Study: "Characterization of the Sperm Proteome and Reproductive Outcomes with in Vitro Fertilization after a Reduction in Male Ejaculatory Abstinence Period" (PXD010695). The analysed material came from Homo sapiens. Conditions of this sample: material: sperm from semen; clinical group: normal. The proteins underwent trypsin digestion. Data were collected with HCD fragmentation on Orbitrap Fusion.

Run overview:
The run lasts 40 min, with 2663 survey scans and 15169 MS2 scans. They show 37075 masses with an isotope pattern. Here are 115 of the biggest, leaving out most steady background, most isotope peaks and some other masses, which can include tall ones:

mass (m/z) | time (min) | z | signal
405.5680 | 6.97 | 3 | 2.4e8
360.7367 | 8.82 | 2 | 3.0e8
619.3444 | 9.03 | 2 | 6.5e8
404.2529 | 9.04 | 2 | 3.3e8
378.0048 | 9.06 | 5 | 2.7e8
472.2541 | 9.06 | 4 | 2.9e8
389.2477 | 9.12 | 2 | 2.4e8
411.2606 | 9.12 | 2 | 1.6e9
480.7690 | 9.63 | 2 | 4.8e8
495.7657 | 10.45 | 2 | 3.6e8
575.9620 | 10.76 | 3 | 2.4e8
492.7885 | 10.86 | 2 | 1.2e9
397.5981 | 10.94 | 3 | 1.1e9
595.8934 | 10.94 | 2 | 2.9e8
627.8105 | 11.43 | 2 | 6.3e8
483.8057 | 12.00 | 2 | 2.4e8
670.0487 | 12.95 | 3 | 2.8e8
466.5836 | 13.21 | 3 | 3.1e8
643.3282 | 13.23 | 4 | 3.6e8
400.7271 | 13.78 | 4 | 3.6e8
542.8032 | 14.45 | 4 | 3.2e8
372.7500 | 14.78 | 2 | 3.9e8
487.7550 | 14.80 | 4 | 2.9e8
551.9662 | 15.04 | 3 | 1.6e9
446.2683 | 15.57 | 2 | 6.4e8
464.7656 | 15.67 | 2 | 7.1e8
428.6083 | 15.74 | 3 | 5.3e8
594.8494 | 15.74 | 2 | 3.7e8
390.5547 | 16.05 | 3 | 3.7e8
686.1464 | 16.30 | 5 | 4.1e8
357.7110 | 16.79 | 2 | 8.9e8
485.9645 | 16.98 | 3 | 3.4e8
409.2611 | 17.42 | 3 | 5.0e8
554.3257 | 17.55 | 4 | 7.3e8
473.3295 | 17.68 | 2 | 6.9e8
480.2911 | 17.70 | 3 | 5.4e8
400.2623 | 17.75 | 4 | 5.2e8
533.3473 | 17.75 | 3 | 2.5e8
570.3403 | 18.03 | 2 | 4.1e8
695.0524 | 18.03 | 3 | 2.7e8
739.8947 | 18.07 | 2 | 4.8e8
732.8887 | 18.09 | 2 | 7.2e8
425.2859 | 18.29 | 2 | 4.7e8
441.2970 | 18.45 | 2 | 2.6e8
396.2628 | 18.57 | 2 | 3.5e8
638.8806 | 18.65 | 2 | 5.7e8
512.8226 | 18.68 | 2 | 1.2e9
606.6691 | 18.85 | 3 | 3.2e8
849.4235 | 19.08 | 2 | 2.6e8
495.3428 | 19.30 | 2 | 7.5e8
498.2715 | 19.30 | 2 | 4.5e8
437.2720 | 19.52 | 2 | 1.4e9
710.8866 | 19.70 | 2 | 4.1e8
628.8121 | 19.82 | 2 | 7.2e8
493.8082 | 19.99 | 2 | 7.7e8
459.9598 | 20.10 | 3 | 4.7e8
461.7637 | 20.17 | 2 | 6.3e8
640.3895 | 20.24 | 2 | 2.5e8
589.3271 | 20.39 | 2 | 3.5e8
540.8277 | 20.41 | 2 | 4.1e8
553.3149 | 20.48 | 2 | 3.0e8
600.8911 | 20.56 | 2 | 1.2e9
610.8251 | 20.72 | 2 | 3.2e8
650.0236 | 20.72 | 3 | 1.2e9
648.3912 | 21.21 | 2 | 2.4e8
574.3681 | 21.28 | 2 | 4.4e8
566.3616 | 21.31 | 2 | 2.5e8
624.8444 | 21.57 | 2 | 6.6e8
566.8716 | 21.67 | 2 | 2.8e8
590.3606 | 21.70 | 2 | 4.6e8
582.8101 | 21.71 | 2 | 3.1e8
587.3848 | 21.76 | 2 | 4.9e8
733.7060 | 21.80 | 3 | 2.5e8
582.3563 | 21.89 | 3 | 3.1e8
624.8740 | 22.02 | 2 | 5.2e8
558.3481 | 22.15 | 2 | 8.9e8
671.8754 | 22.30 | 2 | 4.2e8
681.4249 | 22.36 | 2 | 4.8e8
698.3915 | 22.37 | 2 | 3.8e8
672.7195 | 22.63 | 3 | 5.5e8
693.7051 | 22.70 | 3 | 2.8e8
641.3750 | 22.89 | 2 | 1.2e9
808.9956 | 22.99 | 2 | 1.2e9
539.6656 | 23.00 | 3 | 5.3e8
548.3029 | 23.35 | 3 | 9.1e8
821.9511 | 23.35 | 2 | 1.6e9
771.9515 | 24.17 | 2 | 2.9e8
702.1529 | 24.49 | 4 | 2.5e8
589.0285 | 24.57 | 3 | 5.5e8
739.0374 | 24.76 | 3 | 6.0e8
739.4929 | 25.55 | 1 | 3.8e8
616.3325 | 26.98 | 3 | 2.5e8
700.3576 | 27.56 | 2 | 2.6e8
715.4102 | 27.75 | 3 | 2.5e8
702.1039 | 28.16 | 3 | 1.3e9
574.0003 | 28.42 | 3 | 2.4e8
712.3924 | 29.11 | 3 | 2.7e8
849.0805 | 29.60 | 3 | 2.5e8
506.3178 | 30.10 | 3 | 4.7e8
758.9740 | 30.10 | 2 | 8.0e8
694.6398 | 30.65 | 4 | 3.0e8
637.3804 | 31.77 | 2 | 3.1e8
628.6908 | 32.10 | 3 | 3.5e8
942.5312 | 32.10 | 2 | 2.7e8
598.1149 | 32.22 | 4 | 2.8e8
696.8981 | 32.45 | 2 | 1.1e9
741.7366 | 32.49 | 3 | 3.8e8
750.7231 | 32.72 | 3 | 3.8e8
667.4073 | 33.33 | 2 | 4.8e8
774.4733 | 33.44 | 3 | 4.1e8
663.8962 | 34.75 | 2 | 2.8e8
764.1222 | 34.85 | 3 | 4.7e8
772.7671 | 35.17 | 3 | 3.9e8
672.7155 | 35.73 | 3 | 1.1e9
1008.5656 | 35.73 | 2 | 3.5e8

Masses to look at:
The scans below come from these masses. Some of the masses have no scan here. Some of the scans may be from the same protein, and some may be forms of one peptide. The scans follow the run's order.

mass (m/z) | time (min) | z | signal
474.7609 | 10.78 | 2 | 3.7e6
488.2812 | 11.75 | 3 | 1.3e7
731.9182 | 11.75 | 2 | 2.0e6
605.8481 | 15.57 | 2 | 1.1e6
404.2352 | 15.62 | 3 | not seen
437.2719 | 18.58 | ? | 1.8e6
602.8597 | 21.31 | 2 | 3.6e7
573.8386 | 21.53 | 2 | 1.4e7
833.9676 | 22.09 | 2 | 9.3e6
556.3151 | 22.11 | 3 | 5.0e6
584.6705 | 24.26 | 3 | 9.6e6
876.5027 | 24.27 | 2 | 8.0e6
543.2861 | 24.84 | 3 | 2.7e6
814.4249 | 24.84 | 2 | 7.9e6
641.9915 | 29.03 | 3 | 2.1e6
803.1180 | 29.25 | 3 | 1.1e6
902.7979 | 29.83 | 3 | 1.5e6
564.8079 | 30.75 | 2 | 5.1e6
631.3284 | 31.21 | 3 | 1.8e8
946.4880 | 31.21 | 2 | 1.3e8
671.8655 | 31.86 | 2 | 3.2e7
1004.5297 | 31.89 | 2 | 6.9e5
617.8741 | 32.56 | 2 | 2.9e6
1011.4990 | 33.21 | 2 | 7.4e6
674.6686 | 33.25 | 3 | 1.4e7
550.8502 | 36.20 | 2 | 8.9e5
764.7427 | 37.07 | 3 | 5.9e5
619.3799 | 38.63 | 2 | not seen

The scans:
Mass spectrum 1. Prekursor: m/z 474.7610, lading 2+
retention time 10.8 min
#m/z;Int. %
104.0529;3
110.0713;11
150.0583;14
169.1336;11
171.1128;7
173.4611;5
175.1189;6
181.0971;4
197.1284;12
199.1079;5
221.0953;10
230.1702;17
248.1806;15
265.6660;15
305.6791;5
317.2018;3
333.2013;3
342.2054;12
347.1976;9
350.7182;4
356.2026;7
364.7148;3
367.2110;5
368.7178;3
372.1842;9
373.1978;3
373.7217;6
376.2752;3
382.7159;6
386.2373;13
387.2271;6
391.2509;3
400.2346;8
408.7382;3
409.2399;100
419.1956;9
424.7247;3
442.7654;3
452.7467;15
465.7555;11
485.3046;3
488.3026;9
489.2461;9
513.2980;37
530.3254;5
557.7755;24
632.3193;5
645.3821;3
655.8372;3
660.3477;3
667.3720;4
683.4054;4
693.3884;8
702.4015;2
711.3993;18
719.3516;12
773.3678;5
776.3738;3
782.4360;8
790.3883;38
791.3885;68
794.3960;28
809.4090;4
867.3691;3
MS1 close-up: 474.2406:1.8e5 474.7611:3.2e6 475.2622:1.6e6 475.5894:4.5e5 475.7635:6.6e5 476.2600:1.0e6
Shortlist:
1) (tmt)-SGRPTAM (0.90)
Protein: LIM domain only protein 7 (LMO7, Q8WWI1)
Peak assignments:
* 104.05 = Imm-M
* 150.06 = y1
* 221.10 = y2
* 230.17 = whole tag
* 305.68 = b4-NH3++
* 317.20 = b1
* 356.20 = b5-NH3++
* 364.71 = b5++
* 400.23 = b6++
* 419.20 = y4
* 465.76 = p-H2O++
* 513.30 = b3-NH3
* 530.33 = b3
* 632.32 = y6
* 711.40 = b5-NH3
* 782.44 = b6-NH3

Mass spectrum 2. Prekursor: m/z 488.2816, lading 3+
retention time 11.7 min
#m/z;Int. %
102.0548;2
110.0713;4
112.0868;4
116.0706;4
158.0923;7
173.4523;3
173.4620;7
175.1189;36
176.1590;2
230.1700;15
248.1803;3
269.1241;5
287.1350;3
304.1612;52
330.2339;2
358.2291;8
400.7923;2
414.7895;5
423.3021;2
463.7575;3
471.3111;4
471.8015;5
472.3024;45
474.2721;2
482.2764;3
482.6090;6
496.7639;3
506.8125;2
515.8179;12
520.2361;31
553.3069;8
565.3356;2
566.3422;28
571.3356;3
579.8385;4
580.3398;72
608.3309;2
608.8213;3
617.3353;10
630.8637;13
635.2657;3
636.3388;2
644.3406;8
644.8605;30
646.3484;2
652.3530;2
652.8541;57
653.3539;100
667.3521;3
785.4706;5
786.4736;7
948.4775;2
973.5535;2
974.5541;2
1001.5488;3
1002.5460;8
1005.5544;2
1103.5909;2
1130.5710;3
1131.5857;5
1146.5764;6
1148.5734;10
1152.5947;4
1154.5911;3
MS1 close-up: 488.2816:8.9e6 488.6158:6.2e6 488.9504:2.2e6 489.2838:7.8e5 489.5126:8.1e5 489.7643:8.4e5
Shortlist:
1) (tmt)-QLK(tmt)DSEER (0.99)
Protein: Glutathione synthetase (GSS, P48637)
Peak assignments:
* 102.05 = Imm-E
* 112.09 = Imm-R-NH3
* 158.09 = y1-NH3
* 175.12 = y1
* 230.17 = whole tag
* 287.14 = y2-NH3
* 304.16 = y2
* 330.23 = a1
* 358.23 = b1
* 414.79 = b3++
* 471.31 = b2
* 472.30 = b4++
* 482.28 = p-H2O+++
* 482.61 = p-NH3+++
* 496.76 = y6++
* 506.81 = b5-H2O++
* 515.82 = b5++
* 520.24 = y4
* 553.31 = y7++
* 571.34 = b6-H2O++
* 580.34 = b6++
* 635.27 = y5
* 644.86 = b7++

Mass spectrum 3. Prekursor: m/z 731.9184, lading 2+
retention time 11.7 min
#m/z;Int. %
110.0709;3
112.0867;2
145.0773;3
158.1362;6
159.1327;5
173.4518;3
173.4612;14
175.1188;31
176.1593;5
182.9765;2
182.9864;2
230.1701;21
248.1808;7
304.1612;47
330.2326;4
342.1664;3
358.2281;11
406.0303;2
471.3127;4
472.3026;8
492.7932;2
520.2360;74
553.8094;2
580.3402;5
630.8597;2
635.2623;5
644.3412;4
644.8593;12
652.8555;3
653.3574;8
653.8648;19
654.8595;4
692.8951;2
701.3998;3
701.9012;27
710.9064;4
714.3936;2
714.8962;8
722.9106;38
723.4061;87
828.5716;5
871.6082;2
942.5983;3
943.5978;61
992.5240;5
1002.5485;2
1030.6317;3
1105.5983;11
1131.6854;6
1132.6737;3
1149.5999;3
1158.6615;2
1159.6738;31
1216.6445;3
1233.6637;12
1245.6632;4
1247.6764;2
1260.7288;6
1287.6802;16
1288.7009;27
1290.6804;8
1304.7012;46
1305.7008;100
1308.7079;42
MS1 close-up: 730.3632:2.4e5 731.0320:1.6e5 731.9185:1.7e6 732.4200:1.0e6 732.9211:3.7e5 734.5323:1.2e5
The same neutral mass as scan 2, at another charge and at about the same time. The peaks in common include that scan's b2, b4++, b6++, b7++, y1, y2, y4 and y5.
Shortlist:
1) (tmt)-QLK(tmt)DSEER (0.99)
Protein: Glutathione synthetase (GSS, P48637)
Peak assignments:
* 112.09 = Imm-R-NH3
* 175.12 = y1
* 230.17 = whole tag
* 304.16 = y2
* 330.23 = a1
* 358.23 = b1
* 471.31 = b2
* 472.30 = b4++
* 520.24 = y4
* 580.34 = b6++
* 635.26 = y5
* 644.86 = b7++
* 722.91 = p-H2O++
* 723.41 = p-NH3++
* 828.57 = b3
* 943.60 = b4
* 992.52 = y6
* 1030.63 = b5
* 1105.60 = y7
* 1159.67 = b6

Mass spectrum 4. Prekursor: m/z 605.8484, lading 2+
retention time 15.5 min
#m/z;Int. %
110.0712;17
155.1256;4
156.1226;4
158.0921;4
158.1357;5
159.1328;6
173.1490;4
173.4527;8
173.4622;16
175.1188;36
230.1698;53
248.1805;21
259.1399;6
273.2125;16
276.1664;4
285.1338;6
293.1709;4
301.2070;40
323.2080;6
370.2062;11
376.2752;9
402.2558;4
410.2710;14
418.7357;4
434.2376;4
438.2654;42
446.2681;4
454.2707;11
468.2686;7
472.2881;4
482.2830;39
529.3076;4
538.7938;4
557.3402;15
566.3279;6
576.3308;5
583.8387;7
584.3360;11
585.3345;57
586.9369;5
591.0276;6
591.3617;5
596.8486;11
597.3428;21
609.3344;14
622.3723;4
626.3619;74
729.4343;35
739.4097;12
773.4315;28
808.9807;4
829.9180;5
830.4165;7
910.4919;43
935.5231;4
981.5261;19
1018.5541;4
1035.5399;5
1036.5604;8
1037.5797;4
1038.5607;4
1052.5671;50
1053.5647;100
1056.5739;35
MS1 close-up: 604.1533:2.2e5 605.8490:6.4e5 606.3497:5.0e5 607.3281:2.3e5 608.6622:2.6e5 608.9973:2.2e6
Shortlist:
1) (tmt)-AHFPGPVTR (0.99)
Protein: Immunity-related GTPase family Q protein (IRGQ, Q8WZA9)
Peak assignments:
* 110.07 = Imm-H
* 158.09 = y1-NH3
* 175.12 = y1
* 230.17 = whole tag
* 259.14 = y2-NH3
* 273.21 = a1
* 276.17 = y2
* 285.13 = int HF
* 301.21 = b1
* 370.21 = b5++
* 410.27 = a2
* 418.74 = b6++
* 438.27 = b2
* 468.27 = b7++
* 472.29 = y4
* 529.31 = y5
* 557.34 = a3
* 585.33 = b3
* 596.85 = p-H2O++
* 609.33 = y6-NH3
* 626.36 = y6
* 739.41 = b5
* 773.43 = y7
* 910.49 = y8
* 935.52 = b7

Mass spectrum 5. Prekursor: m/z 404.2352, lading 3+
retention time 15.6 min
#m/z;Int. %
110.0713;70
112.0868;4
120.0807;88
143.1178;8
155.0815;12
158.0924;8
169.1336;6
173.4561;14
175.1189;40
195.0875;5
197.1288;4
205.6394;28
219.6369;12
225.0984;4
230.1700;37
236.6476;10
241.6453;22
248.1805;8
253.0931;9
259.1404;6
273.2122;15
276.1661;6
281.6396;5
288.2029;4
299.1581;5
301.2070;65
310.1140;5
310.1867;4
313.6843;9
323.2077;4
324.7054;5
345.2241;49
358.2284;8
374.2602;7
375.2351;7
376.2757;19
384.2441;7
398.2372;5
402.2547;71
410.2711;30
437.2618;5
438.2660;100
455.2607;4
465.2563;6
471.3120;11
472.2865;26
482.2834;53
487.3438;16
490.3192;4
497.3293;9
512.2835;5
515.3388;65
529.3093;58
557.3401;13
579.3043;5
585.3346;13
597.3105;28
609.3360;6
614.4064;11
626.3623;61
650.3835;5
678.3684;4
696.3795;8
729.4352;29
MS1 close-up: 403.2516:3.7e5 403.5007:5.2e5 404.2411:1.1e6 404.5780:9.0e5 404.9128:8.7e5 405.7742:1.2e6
The same neutral mass as scan 4, in a different charge state and at about the same time. Shared peaks include scan 4's b1, b2, b3, y1, y2, y4, y5 and y6.
Shortlist:
1) (tmt)-AHFPGPVTR (0.99)
Protein: Immunity-related GTPase family Q protein (IRGQ, Q8WZA9)
Peak assignments:
* 110.07 = Imm-H
* 112.09 = Imm-R-NH3
* 120.08 = Imm-F
* 155.08 = int PG
* 158.09 = y1-NH3
* 169.13 = int PV-CO
* 175.12 = y1
* 197.13 = int PV
* 219.64 = b2++
* 230.17 = whole tag
* 236.65 = y4++
* 259.14 = y2-NH3
* 273.21 = a1
* 276.17 = y2
* 301.21 = b1
* 313.68 = y6++
* 375.24 = y3
* 410.27 = a2
* 438.27 = b2
* 455.26 = y4-NH3
* 472.29 = y4
* 512.28 = y5-NH3
* 529.31 = y5
* 557.34 = a3
* 585.33 = b3
* 609.34 = y6-NH3
* 626.36 = y6

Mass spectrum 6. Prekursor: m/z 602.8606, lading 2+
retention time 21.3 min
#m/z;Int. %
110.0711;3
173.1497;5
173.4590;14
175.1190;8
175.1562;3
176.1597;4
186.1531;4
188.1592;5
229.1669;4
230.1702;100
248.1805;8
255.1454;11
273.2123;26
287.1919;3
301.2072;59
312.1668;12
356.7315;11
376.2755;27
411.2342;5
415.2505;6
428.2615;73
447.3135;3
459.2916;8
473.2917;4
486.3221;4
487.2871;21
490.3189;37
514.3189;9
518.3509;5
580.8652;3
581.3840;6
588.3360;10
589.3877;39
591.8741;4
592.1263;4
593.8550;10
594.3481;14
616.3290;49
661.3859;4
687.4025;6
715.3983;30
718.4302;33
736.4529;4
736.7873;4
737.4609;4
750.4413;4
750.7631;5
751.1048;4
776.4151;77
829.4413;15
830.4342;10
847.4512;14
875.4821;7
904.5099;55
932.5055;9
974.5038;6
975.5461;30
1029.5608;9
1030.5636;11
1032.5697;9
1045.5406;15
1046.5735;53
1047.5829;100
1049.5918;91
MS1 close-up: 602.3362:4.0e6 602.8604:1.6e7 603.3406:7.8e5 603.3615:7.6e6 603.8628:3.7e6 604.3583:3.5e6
Shortlist:
1) (tmt)-AWEVGGK(tmt) (0.45)
Peak assignments:
* 230.17 = whole tag
* 273.21 = a1
* 301.21 = b1
* 376.28 = y1
* 459.29 = a2
* 473.29 = y3-NH3
* 487.29 = b2
* 490.32 = y3
* 588.34 = a3
* 589.39 = y4
* 593.86 = p-H2O++
* 594.35 = p-NH3++
* 616.33 = b3
* 687.40 = a4
* 715.40 = b4
* 718.43 = y5
* 829.44 = b6
* 904.51 = y6
Likely co-fragmented peptide: (tmt)-GQVFDVGPR/2 at m/z 602.34, with y1 175.12, b2 415.25, y4 428.26, b3 514.32, b4 661.39, b5 776.42, b6 875.48, b7 932.51, b8 1029.56

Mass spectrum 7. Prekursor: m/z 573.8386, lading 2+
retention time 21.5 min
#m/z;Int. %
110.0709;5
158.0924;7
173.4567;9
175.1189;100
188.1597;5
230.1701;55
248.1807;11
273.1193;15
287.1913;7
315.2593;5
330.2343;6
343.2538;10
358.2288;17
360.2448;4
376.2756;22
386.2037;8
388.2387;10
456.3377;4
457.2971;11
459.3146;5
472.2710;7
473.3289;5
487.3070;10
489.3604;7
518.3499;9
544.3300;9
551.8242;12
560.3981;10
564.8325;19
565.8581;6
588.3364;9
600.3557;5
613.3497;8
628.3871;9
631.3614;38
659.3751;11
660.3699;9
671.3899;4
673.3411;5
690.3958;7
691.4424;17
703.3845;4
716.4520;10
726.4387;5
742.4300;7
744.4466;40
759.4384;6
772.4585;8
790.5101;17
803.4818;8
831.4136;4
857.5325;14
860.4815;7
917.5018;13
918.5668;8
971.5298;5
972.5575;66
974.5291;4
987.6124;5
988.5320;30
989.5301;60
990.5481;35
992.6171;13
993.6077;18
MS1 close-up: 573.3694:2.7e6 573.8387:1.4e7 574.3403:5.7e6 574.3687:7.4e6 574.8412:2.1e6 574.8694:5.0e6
Shortlist:
1) (tmt)-GTVGSILDR (0.99)
Protein: ATP-binding cassette sub-family E member 1 (ABCE1, P61221)
Peak assignments:
* 158.09 = y1-NH3
* 175.12 = y1
* 230.17 = whole tag
* 273.12 = y2-NH3
* 287.19 = b1
* 360.24 = a2
* 386.20 = y3-NH3
* 388.24 = b2
* 459.31 = a3
* 487.31 = b3
* 544.33 = b4
* 564.83 = p-H2O++
* 613.35 = b5-H2O
* 631.36 = b5
* 660.37 = y6
* 716.45 = a6
* 726.44 = b6-H2O
* 744.45 = b6
* 759.44 = y7
* 857.53 = b7
* 860.48 = y8
* 972.56 = b8

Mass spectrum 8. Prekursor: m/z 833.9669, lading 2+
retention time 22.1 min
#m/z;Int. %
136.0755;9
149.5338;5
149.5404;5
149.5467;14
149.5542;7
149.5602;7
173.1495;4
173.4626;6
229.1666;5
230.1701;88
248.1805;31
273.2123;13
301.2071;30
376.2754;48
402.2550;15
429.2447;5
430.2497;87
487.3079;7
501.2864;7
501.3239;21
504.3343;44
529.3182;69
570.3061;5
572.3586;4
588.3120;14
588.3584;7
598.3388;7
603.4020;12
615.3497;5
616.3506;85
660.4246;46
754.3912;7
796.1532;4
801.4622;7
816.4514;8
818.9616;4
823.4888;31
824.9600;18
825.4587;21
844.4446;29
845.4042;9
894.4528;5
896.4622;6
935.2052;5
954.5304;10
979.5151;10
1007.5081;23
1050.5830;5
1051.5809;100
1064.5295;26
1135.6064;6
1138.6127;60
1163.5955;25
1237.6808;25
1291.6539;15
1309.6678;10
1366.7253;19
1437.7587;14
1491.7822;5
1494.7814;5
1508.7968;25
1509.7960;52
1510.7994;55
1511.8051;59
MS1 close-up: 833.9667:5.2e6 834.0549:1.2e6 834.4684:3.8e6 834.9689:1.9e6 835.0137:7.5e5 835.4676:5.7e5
Shortlist:
1) (tmt)-AEVSPMYGVQK(tmt) (0.99)
Protein: Growth hormone-inducible transmembrane protein (GHITM, Q9H3K2)
Peak assignments:
* 136.08 = Imm-Y
* 230.17 = whole tag
* 273.21 = a1
* 301.21 = b1
* 376.28 = y1
* 402.26 = a2
* 430.25 = b2
* 487.31 = y2-NH3
* 501.32 = a3
* 504.33 = y2
* 529.32 = b3
* 588.36 = a4
* 598.34 = b4-H2O
* 603.40 = y3
* 616.35 = b4
* 660.42 = y4
* 816.45 = a6
* 823.49 = y5
* 824.96 = p-H2O++
* 825.46 = p-NH3++
* 844.44 = b6
* 954.53 = y6
* 979.52 = a7
* 1007.51 = b7
* 1051.58 = y7
* 1064.53 = b8
* 1135.61 = a9
* 1138.61 = y8
* 1163.60 = b9
* 1237.68 = y9
* 1291.65 = b10
* 1366.73 = y10

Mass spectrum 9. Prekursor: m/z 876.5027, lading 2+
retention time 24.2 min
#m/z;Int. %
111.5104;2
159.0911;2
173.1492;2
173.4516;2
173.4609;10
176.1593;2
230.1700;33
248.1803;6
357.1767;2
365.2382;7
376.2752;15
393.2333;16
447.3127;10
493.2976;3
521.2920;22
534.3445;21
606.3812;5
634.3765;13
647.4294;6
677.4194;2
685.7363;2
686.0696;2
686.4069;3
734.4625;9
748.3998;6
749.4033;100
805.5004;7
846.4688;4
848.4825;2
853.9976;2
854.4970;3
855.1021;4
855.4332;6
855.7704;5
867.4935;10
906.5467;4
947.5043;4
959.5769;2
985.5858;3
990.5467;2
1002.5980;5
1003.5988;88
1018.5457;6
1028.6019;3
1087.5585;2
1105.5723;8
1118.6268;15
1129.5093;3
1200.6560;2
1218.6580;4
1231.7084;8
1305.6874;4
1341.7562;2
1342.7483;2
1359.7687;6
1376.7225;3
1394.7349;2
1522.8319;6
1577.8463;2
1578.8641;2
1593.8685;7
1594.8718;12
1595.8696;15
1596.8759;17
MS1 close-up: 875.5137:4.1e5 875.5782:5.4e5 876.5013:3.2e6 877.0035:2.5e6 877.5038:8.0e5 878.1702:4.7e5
Shortlist:
1) (tmt)-YQLDPTASISAK(tmt) (0.99)
Protein: Non-selective voltage-gated ion channel VDAC2 (VDAC2, P45880)
Peak assignments:
* 230.17 = whole tag
* 357.18 = int QLD
* 365.24 = a1
* 376.28 = y1
* 393.23 = b1
* 447.31 = y2
* 493.30 = a2
* 521.29 = b2
* 534.34 = y3
* 606.38 = a3
* 634.38 = b3
* 647.43 = y4
* 734.46 = y5
* 749.40 = b4
* 805.50 = y6
* 867.49 = p-H2O++
* 906.55 = y7
* 947.50 = b6
* 985.59 = y8-H2O
* 990.55 = a7
* 1003.60 = y8
* 1018.55 = b7
* 1087.56 = b8-H2O
* 1105.57 = b8
* 1118.63 = y9
* 1200.66 = b9-H2O
* 1218.66 = b9
* 1231.71 = y10
* 1305.69 = b10
* 1341.76 = y11-H2O
* 1342.75 = y11-NH3
* 1359.77 = y11
* 1376.72 = b11

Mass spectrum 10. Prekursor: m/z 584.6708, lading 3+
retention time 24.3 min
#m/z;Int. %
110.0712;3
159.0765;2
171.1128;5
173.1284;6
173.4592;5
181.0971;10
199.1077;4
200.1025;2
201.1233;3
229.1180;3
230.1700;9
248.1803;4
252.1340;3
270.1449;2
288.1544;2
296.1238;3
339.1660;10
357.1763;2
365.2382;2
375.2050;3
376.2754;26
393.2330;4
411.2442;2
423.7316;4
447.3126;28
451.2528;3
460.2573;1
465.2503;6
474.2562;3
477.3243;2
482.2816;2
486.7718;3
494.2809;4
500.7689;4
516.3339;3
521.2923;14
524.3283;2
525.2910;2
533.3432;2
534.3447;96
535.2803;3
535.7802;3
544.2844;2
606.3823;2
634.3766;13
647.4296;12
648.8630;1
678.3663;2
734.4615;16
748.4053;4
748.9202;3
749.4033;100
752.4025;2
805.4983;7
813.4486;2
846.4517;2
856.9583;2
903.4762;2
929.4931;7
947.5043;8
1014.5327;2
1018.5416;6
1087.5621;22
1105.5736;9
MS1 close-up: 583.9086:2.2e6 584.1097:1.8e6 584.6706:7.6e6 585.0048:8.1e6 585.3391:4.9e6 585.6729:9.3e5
Same neutral mass as scan 9, in a different charge state and at about the same time. The peaks in common include that scan's b7, b8, y1, y2, y3, y4, y5 and y6.
Shortlist:
1) (tmt)-YQLDPTASISAK(tmt) (0.99)
Protein: Non-selective voltage-gated ion channel VDAC2 (VDAC2, P45880)
Peak assignments:
* 159.08 = int AS
* 171.11 = int PT-CO
* 173.13 = int SI-CO
* 181.10 = int PT-H2O
* 199.11 = int PT
* 201.12 = int SI
* 229.12 = int LD
* 230.17 = whole tag
* 252.13 = int PTA-H2O
* 270.14 = int PTA
* 288.15 = int SIS
* 357.18 = int QLD
* 365.24 = a1
* 376.28 = y1
* 393.23 = b1
* 411.24 = y10+++
* 447.31 = y2
* 516.33 = y3-H2O
* 521.29 = b2
* 534.34 = y3
* 606.38 = a3
* 634.38 = b3
* 647.43 = y4
* 734.46 = y5
* 749.40 = b4
* 805.50 = y6
* 846.45 = b5
* 929.49 = b6-H2O
* 947.50 = b6
* 1018.54 = b7
* 1087.56 = b8-H2O
* 1105.57 = b8

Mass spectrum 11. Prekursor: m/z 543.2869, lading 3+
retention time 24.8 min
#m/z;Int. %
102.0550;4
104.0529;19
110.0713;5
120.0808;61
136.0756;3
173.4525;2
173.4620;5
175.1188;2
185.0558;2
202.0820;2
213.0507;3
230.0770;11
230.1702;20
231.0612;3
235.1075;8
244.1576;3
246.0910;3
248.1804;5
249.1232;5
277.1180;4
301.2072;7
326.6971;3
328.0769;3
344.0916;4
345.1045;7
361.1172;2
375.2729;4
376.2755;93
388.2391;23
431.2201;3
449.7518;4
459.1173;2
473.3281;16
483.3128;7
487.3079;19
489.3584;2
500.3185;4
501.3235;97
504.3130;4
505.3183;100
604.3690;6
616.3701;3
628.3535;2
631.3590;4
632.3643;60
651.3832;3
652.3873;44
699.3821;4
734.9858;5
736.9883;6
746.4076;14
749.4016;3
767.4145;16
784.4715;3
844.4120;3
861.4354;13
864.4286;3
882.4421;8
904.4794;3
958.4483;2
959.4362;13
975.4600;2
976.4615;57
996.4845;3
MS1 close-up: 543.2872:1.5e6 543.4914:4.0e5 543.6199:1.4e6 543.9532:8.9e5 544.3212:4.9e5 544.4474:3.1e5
Shortlist:
1) (tmt)-ASLMNDDFEK(tmt) (0.99)
Protein: Protein kinase C and casein kinase substrate in neurons protein 2 (PACSIN2, Q9UNF0)
Peak assignments:
* 102.06 = Imm-E
* 104.05 = Imm-M
* 120.08 = Imm-F
* 202.08 = int ND-CO
* 230.08 = int ND
* 230.17 = whole tag
* 231.06 = int DD
* 244.16 = y2-H2O++
* 246.09 = int MN
* 249.12 = int FE-CO
* 277.12 = int FE
* 301.21 = b1
* 326.70 = y3++
* 345.10 = int NDD
* 361.12 = int MND
* 376.28 = y1
* 388.24 = b2
* 473.33 = a3
* 483.31 = b3-H2O
* 487.31 = y2-H2O
* 501.32 = b3
* 505.32 = y2
* 604.37 = a4
* 632.36 = b4
* 652.39 = y3
* 746.41 = b5
* 749.40 = y4-H2O
* 767.41 = y4
* 844.41 = b6-NH3
* 861.44 = b6
* 864.43 = y5-H2O
* 882.44 = y5
* 958.45 = b7-H2O
* 959.44 = b7-NH3
* 976.46 = b7
* 996.48 = y6

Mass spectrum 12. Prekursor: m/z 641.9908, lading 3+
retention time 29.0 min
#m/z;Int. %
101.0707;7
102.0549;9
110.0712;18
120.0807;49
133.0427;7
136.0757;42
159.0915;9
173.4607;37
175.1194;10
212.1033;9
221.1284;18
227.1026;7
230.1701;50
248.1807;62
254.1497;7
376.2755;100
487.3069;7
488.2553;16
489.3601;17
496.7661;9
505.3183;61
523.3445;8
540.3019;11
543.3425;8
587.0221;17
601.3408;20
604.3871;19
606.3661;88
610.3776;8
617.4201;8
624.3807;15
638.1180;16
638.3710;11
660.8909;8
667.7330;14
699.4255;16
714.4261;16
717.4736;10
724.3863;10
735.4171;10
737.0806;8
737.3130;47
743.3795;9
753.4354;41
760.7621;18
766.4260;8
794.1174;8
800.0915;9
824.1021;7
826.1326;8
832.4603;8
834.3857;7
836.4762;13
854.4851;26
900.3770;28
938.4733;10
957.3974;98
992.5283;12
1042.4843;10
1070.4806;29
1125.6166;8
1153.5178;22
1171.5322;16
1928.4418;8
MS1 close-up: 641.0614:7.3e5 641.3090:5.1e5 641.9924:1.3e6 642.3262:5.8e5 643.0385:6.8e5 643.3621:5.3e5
Shortlist:
1) (tmt)-W(diox)C(cam)EYGLTFTEK(tmt) (0.90)
Protein: Non-selective voltage-gated ion channel VDAC2 (VDAC2, P45880)
Peak assignments:
* 102.05 = Imm-E
* 120.08 = Imm-F
* 133.04 = Imm-C(cam)
* 136.08 = Imm-Y
* 159.09 = Imm-W
* 230.17 = whole tag
* 376.28 = y1
* 487.31 = y2-H2O
* 505.32 = y2
* 606.37 = y3
* 735.42 = y4-H2O
* 737.31 = b3
* 753.44 = y4
* 836.48 = y5-H2O
* 854.49 = y5
* 900.38 = b4
* 957.40 = b5
* 1042.48 = a6
* 1070.48 = b6
* 1153.52 = b7-H2O
* 1171.53 = b7

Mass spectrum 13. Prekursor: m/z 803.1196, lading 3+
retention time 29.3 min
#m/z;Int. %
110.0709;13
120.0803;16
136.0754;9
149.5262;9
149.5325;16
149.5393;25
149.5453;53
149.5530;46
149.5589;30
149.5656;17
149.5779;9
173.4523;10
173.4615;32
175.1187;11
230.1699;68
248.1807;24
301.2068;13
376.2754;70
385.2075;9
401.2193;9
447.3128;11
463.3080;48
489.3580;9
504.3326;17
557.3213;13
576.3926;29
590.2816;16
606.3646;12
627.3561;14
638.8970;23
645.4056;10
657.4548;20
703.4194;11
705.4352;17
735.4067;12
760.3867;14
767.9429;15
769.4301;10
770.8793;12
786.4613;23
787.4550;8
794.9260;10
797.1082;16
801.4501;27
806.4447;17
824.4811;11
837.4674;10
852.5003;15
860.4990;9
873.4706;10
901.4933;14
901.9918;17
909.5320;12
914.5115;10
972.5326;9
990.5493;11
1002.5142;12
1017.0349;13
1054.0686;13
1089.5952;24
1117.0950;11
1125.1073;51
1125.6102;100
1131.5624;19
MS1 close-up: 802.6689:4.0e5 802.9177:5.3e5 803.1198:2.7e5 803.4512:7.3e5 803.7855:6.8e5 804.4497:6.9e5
Shortlist:
1) (tmt)-AC(cam)EVALEEIK(tmt)AETEK(tmt) (0.99)
Protein: Brefeldin A-inhibited guanine nucleotide-exchange protein 1 (ARFGEF1, Q9Y6D6)
Peak assignments:
* 230.17 = whole tag
* 301.21 = b1
* 376.28 = y1
* 590.28 = b3
* 606.36 = y3
* 638.90 = y7++
* 703.42 = y8++
* 735.41 = y4
* 760.39 = b5
* 767.94 = y9++
* 797.11 = p-H2O+++
* 801.45 = b10++
* 806.44 = y5
* 824.48 = y10++
* 873.47 = b6
* 901.49 = b12++
* 901.99 = b12++ 13C
* 909.53 = y12++
* 1002.51 = b7
* 1054.07 = y14++
* 1131.56 = b8

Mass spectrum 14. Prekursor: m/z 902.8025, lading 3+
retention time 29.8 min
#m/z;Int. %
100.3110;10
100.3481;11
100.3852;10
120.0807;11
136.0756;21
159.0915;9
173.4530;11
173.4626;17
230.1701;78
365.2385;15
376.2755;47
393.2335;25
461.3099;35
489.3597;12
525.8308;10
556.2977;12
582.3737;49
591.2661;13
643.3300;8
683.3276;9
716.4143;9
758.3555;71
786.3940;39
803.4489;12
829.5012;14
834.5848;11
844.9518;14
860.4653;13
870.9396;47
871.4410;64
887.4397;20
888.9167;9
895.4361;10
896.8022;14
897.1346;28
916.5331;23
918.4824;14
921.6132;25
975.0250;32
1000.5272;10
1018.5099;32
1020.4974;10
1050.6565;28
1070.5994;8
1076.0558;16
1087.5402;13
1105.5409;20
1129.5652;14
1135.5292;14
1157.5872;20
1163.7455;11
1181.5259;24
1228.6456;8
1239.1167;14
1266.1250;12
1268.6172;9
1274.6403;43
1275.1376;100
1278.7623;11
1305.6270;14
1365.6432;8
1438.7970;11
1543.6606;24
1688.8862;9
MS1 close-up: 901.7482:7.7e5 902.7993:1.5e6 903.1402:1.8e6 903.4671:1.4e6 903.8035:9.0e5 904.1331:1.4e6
Shortlist:
1) (tmt)-YYSDLFSYC(cam)DIESTK(tmt)K(tmt) (0.99)
Protein: RalBP1-associated Eps domain-containing protein 1 (REPS1, Q96D71)
Peak assignments:
* 120.08 = Imm-F
* 136.08 = Imm-Y
* 230.17 = whole tag
* 365.24 = a1
* 376.28 = y1
* 393.23 = b1
* 461.31 = y4++
* 525.83 = y5++
* 556.30 = b2
* 582.37 = y6++
* 643.33 = b3
* 758.36 = b4
* 834.58 = y3
* 844.95 = y10++
* 871.44 = b5
* 896.80 = p-H2O+++
* 897.13 = p-NH3+++
* 918.48 = y11++
* 921.61 = y4
* 975.03 = y12++
* 1018.51 = b6
* 1050.66 = y5
* 1076.06 = y14++
* 1105.54 = b7
* 1157.59 = y15++
* 1163.75 = y6
* 1278.76 = y7
* 1438.80 = y8
* 1543.66 = b10
* 1688.89 = y10

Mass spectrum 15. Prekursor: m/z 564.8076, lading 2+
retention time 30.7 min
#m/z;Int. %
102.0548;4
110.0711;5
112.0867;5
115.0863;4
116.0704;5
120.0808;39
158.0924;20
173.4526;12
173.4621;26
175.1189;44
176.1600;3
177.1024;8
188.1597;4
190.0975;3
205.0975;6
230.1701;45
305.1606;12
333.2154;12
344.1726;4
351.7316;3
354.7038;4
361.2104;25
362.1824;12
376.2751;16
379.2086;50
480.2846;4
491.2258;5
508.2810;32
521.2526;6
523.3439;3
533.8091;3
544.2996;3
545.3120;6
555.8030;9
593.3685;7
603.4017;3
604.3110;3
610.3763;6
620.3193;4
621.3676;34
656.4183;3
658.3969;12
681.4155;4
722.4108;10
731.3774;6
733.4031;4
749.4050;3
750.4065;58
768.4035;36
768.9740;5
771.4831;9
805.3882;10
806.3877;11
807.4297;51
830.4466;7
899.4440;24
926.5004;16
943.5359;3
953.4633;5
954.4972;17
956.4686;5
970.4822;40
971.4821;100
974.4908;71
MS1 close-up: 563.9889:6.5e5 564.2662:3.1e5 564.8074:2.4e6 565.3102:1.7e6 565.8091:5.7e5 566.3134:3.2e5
Shortlist:
1) (tmt)-MFLEGFR (0.98)
Protein: Brefeldin A-inhibited guanine nucleotide-exchange protein 1 (ARFGEF1, Q9Y6D6)
Peak assignments:
* 102.05 = Imm-E
* 112.09 = Imm-R-NH3
* 120.08 = Imm-F
* 158.09 = y1-NH3
* 175.12 = y1
* 177.10 = int GF-CO
* 205.10 = int GF
* 230.17 = whole tag
* 305.16 = y2-NH3
* 333.22 = a1
* 361.21 = b1
* 362.18 = y3-NH3
* 379.21 = y3
* 480.28 = a2
* 491.23 = y4-NH3
* 508.28 = b2
* 555.80 = p-H2O++
* 593.37 = a3
* 604.31 = y5-NH3
* 621.37 = b3
* 722.41 = a4
* 750.41 = b4
* 768.40 = y6
* 807.43 = b5
* 926.50 = a6
* 954.50 = b6

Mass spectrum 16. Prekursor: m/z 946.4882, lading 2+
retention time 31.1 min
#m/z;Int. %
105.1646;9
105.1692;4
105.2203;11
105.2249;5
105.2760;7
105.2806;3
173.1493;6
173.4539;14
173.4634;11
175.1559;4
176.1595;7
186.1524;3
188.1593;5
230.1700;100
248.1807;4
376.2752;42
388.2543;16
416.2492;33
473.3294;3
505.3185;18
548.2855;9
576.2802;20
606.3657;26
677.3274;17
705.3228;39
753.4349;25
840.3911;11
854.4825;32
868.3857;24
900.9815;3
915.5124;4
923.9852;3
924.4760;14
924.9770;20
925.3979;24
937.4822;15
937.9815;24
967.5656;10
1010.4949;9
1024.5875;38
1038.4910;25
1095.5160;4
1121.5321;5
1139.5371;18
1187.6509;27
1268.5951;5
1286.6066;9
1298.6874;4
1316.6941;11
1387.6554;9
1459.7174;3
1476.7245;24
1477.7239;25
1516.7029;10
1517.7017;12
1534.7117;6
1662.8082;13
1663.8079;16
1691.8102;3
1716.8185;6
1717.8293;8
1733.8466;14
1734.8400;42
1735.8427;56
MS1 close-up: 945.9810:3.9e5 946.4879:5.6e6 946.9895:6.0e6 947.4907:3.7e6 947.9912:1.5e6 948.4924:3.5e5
Relative to scan 12, the neutral mass is about 31.99 Da lighter. Shared peaks include scan 12's y1, y2, y3, y4 and y5. Moved by the same mass: scan 12's b3 to 705.32, b4 to 868.39, b6 to 1038.49, b7 to 1139.54.
Shortlist:
1) (tmt)-WC(cam)EYGLTFTEK(tmt) (0.99)
Protein: Non-selective voltage-gated ion channel VDAC2 (VDAC2, P45880)
Peak assignments:
* 230.17 = whole tag
* 376.28 = y1
* 388.25 = a1
* 416.25 = b1
* 505.32 = y2
* 548.29 = a2
* 576.28 = b2
* 606.37 = y3
* 677.33 = a3
* 705.32 = b3
* 753.43 = y4
* 840.39 = a4
* 854.48 = y5
* 868.39 = b4
* 937.48 = p-H2O++
* 937.98 = p-NH3++
* 967.57 = y6
* 1010.49 = a6
* 1024.59 = y7
* 1038.49 = b6
* 1121.53 = b7-H2O
* 1139.54 = b7
* 1187.65 = y8
* 1268.60 = b8-H2O
* 1286.61 = b8
* 1298.69 = y9-H2O
* 1316.69 = y9
* 1387.66 = b9
* 1476.72 = y10
* 1477.72 = y10 13C
* 1516.70 = b10
* 1517.70 = b10 13C

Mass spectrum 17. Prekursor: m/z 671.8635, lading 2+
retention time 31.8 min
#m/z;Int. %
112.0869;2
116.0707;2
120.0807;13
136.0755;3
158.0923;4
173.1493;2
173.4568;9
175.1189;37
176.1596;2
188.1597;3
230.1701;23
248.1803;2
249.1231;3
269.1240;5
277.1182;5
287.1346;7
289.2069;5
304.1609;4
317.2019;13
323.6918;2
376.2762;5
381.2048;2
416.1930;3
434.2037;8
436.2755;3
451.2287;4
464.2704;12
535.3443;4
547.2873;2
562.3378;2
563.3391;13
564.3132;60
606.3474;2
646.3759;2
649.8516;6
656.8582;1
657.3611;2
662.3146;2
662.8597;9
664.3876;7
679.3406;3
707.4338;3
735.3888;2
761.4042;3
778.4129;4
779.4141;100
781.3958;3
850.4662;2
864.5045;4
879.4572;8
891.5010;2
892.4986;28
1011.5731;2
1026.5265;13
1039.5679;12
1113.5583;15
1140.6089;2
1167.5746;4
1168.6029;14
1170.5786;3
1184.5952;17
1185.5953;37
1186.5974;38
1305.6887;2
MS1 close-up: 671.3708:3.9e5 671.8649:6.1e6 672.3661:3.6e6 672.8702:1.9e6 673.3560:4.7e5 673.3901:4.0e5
Shortlist:
1) (tmt)-SFVTDIFER (0.99)
Protein: Histone H2B type 1-A (H2BC1, Q96A08)
Peak assignments:
* 112.09 = Imm-R-NH3
* 120.08 = Imm-F
* 158.09 = y1-NH3
* 175.12 = y1
* 230.17 = whole tag
* 249.12 = int FE-CO
* 277.12 = int FE
* 287.13 = y2-NH3
* 289.21 = a1
* 304.16 = y2
* 317.20 = b1
* 434.20 = y3-NH3
* 436.28 = a2
* 451.23 = y3
* 464.27 = b2
* 535.34 = a3
* 547.29 = y4-NH3
* 563.34 = b3
* 564.31 = y4
* 646.38 = b4-H2O
* 662.31 = y5-NH3
* 662.86 = p-H2O++
* 664.39 = b4
* 679.34 = y5
* 761.40 = b5-H2O
* 779.41 = b5
* 864.50 = a6
* 879.46 = y7
* 892.50 = b6
* 1011.57 = a7
* 1026.53 = y8
* 1039.57 = b7
* 1140.61 = a8
* 1168.60 = b8

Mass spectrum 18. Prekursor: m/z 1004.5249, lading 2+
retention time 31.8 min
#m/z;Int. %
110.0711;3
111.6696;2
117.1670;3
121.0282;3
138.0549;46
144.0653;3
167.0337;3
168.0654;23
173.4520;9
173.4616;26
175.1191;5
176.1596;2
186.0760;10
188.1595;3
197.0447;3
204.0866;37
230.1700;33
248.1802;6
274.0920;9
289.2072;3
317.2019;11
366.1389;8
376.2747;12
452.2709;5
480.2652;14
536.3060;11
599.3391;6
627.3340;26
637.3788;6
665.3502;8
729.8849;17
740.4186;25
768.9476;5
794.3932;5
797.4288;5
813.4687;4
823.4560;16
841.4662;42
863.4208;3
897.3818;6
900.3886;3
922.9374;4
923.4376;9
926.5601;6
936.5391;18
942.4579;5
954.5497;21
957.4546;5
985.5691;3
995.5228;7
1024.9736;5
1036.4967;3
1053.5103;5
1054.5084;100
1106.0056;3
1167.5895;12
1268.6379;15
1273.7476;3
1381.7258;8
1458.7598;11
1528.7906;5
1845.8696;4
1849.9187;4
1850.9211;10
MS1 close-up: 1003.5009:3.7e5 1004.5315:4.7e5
Shortlist:
1) (tmt)-SYFLTIPYEEC(cam)K(tmt) (0.90)
Protein: Nicotinamide riboside kinase 1 (NMRK1, Q9NWW6)
Peak assignments:
* 230.17 = whole tag
* 289.21 = a1
* 317.20 = b1
* 376.27 = y1
* 452.27 = a2
* 480.27 = b2
* 536.31 = y2
* 599.34 = a3
* 627.33 = b3
* 665.35 = y3
* 740.42 = b4
* 794.39 = y4
* 813.47 = a5
* 823.46 = b5-H2O
* 841.47 = b5
* 926.56 = a6
* 936.54 = b6-H2O
* 954.55 = b6
* 957.45 = y5
* 995.52 = p-H2O++
* 1036.50 = y6-H2O
* 1054.51 = y6
* 1167.59 = y7
* 1268.64 = y8
* 1381.73 = y9
* 1528.79 = y10

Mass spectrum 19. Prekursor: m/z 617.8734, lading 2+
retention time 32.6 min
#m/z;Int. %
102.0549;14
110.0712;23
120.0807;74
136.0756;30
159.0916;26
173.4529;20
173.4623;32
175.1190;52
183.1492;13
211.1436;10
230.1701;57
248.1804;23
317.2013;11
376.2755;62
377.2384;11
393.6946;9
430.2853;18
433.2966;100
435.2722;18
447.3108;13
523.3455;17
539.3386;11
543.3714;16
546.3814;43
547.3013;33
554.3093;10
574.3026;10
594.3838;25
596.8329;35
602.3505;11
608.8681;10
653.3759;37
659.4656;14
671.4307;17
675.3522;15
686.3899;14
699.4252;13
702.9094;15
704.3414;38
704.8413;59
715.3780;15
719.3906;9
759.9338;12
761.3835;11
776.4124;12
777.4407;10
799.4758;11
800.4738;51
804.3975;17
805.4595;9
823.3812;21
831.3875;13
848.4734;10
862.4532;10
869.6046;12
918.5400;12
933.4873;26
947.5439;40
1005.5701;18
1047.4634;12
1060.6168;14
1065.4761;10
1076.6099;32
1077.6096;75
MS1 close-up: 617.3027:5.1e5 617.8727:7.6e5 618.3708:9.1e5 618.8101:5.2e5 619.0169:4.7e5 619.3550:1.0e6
Shortlist:
1) (tmt)-SILQEFIR (0.99)
Protein: Chloride anion exchanger (SLC26A3, P40879)
Peak assignments:
* 102.05 = Imm-E
* 120.08 = Imm-F
* 175.12 = y1
* 230.17 = whole tag
* 317.20 = b1
* 430.29 = b2
* 435.27 = y3
* 543.37 = b3
* 608.87 = p-H2O++
* 671.43 = b4
* 675.35 = y5-NH3
* 800.47 = b5
* 805.46 = y6
* 918.54 = y7
* 947.54 = b6
* 1060.62 = b7

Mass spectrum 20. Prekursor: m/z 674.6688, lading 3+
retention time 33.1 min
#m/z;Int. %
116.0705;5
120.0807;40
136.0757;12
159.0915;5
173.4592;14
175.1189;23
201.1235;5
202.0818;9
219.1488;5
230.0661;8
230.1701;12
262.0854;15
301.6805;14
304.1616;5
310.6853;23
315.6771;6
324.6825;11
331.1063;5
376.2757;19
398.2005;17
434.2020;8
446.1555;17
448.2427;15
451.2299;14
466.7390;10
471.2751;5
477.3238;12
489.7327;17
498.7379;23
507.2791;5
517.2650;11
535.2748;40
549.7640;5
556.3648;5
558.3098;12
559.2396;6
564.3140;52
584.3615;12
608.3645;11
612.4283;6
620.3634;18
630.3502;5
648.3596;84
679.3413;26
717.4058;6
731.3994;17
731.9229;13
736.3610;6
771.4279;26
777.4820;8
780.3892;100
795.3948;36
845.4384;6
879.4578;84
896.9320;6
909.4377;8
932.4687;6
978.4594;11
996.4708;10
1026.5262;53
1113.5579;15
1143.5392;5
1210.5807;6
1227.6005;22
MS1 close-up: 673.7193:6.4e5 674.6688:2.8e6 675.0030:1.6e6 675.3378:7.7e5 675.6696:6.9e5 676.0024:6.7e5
Compared with scan 17, this peptide measures about 679.27 Da heavier. Shared peaks include scan 17's y1, y2, y3, y4, y5, y7 and y8. Moved by the same mass: scan 17's b1 to 996.47 (b7 here), b2 to 1143.54 (b8 here).
Shortlist:
1) (tmt)-AM(ox)SIM(ox)NSFVTDIFER (0.99)
Protein: Histone H2B type 1-A (H2BC1, Q96A08)
Peak assignments:
* 120.08 = Imm-F
* 175.12 = y1
* 201.12 = int SI
* 202.08 = int NS
* 230.17 = whole tag
* 262.09 = int M(ox)N
* 304.16 = y2
* 434.20 = y3-NH3
* 448.24 = b2
* 451.23 = y3
* 471.28 = b3-CH4SO
* 507.28 = a3
* 517.27 = b3-H2O
* 535.27 = b3
* 564.31 = y4
* 584.36 = b4-CH4SO
* 620.36 = a4
* 630.35 = b4-H2O
* 648.36 = b4
* 679.34 = y5
* 731.40 = b5-CH4SO
* 780.39 = y6
* 795.39 = b5
* 845.44 = b6-CH4SO
* 879.46 = y7
* 909.44 = b6
* 932.47 = b7-CH4SO
* 978.46 = b7-H2O
* 996.47 = b7
* 1026.53 = y8
* 1113.56 = y9
* 1143.54 = b8
* 1210.58 = y10-NH3
* 1227.60 = y10

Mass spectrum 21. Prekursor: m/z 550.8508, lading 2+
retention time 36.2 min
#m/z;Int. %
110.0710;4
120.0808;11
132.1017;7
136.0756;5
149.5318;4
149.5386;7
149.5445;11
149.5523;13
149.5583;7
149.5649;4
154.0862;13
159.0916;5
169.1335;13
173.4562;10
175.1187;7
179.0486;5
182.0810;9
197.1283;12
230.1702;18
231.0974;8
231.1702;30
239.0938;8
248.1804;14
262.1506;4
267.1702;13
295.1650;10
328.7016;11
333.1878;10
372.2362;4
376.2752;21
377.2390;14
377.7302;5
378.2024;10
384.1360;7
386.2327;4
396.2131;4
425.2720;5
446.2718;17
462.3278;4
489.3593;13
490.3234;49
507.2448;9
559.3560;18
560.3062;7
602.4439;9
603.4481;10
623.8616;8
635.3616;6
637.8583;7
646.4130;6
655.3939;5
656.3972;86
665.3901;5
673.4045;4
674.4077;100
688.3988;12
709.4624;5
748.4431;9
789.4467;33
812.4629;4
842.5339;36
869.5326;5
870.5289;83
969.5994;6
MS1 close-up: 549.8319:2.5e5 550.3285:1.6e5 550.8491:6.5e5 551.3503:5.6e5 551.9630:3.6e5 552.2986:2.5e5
Shortlist:
1) (tmt)-FLPSPVVI (0.95)
Protein: Cullin-3 (CUL3, Q13618)
Peak assignments:
* 120.08 = Imm-F
* 132.10 = y1
* 169.13 = int PV-CO
* 197.13 = int PV
* 230.17 = whole tag
* 231.17 = y2
* 377.24 = b1
* 462.33 = a2
* 490.32 = b2
* 646.41 = a4
* 656.40 = b4-H2O
* 674.41 = b4
* 842.53 = a6
* 870.53 = b6
* 969.60 = b7

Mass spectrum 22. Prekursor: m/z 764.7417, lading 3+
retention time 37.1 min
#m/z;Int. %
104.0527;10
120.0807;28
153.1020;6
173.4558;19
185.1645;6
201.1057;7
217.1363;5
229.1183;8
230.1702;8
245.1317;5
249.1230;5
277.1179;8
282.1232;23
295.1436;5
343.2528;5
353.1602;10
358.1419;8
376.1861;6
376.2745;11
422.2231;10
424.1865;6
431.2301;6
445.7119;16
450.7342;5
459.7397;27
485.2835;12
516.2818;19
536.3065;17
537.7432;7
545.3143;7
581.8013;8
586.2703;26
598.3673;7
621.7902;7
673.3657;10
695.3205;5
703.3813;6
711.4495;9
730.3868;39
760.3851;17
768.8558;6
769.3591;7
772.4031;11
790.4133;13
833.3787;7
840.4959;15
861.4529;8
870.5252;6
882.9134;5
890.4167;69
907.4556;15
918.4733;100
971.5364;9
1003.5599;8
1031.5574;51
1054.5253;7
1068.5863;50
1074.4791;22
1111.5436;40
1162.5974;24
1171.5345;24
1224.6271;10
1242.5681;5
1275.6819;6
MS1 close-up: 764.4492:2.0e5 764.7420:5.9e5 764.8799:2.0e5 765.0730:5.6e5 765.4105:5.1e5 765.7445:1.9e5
Shortlist:
1) (tmt)-QLC(cam)EFFGIPMEILPNVR (0.98)
Protein: Glycerol kinase (GK, P32189)
Peak assignments:
* 104.05 = Imm-M
* 120.08 = Imm-F
* 230.17 = whole tag
* 358.14 = int PME
* 424.19 = int EFF
* 485.28 = y4
* 598.37 = y5
* 711.45 = y6
* 760.39 = b4
* 840.50 = y7
* 907.46 = b5
* 971.54 = y8
* 1054.53 = b6
* 1068.59 = y9
* 1111.54 = b7
* 1224.63 = b8

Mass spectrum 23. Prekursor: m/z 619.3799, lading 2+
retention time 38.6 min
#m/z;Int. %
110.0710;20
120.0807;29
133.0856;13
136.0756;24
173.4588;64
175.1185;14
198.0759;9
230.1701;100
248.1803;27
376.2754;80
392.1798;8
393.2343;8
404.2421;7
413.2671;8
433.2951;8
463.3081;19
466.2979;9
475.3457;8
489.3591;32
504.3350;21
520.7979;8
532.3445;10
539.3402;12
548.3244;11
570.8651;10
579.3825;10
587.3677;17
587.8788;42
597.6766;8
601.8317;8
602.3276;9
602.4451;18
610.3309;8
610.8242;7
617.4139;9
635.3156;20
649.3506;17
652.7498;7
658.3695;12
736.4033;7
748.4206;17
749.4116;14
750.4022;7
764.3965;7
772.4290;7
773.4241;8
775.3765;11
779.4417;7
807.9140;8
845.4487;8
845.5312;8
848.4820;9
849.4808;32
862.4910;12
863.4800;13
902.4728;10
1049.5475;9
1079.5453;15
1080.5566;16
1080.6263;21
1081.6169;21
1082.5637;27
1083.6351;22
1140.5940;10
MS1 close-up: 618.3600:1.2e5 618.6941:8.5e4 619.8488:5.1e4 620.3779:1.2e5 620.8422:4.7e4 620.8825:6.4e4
Shortlist: unassigned

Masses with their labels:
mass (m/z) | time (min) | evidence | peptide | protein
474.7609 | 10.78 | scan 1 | (tmt)-SGRPTAM | LMO7
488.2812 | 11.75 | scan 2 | (tmt)-QLK(tmt)DSEER | GSS
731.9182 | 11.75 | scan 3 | (tmt)-QLK(tmt)DSEER | GSS
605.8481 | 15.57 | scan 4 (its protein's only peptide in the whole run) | (tmt)-AHFPGPVTR | IRGQ (rests on one peptide)
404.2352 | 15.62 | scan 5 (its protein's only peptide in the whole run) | (tmt)-AHFPGPVTR | IRGQ (rests on one peptide)
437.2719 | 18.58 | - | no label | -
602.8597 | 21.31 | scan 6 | (tmt)-AWEVGGK(tmt) (only a guess) | -
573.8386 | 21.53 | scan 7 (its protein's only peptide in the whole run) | (tmt)-GTVGSILDR | ABCE1 (rests on one peptide)
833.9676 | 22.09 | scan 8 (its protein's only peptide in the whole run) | (tmt)-AEVSPMYGVQK(tmt) | GHITM (rests on one peptide)
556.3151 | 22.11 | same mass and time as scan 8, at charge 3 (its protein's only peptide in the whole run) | (tmt)-AEVSPMYGVQK(tmt) | GHITM (rests on one peptide)
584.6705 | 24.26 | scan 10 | (tmt)-YQLDPTASISAK(tmt) | VDAC2
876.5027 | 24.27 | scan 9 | (tmt)-YQLDPTASISAK(tmt) | VDAC2
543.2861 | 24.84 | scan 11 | (tmt)-ASLMNDDFEK(tmt) | PACSIN2
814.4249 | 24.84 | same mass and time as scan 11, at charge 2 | (tmt)-ASLMNDDFEK(tmt) | PACSIN2
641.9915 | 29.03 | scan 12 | (tmt)-W(diox)C(cam)EYGLTFTEK(tmt) | VDAC2
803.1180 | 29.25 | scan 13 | (tmt)-AC(cam)EVALEEIK(tmt)AETEK(tmt) | ARFGEF1
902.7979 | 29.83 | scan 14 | (tmt)-YYSDLFSYC(cam)DIESTK(tmt)K(tmt) | REPS1
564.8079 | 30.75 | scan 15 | (tmt)-MFLEGFR | ARFGEF1
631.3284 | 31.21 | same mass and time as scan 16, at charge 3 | (tmt)-WC(cam)EYGLTFTEK(tmt) | VDAC2
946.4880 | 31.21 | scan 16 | (tmt)-WC(cam)EYGLTFTEK(tmt) | VDAC2
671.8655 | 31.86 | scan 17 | (tmt)-SFVTDIFER | H2BC1
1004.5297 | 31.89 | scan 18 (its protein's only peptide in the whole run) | (tmt)-SYFLTIPYEEC(cam)K(tmt) | NMRK1 (rests on one peptide)
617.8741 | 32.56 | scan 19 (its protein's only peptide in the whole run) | (tmt)-SILQEFIR | SLC26A3 (rests on one peptide)
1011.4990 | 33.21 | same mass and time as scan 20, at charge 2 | (tmt)-AM(ox)SIM(ox)NSFVTDIFER | H2BC1
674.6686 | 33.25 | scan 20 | (tmt)-AM(ox)SIM(ox)NSFVTDIFER | H2BC1
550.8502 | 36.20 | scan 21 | (tmt)-FLPSPVVI | CUL3
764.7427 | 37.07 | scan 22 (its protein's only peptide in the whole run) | (tmt)-QLC(cam)EFFGIPMEILPNVR | GK (rests on one peptide)
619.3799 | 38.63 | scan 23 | no label | -

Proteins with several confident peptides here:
- Scans 9, 10, 12 and 16: 2 peptides of Non-selective voltage-gated ion channel VDAC2 (VDAC2, P45880). These scans cover residues 75-85 and 236-247 of its 294 residues.
- Scans 13 and 15: 2 peptides of Brefeldin A-inhibited guanine nucleotide-exchange protein 1 (ARFGEF1, Q9Y6D6). These scans cover residues 36-50 and 783-789 of its 1849 residues.
- Scans 17 and 20: 2 peptides of Histone H2B type 1-A (H2BC1, Q96A08). These scans cover residues 60-74 of its 127 residues.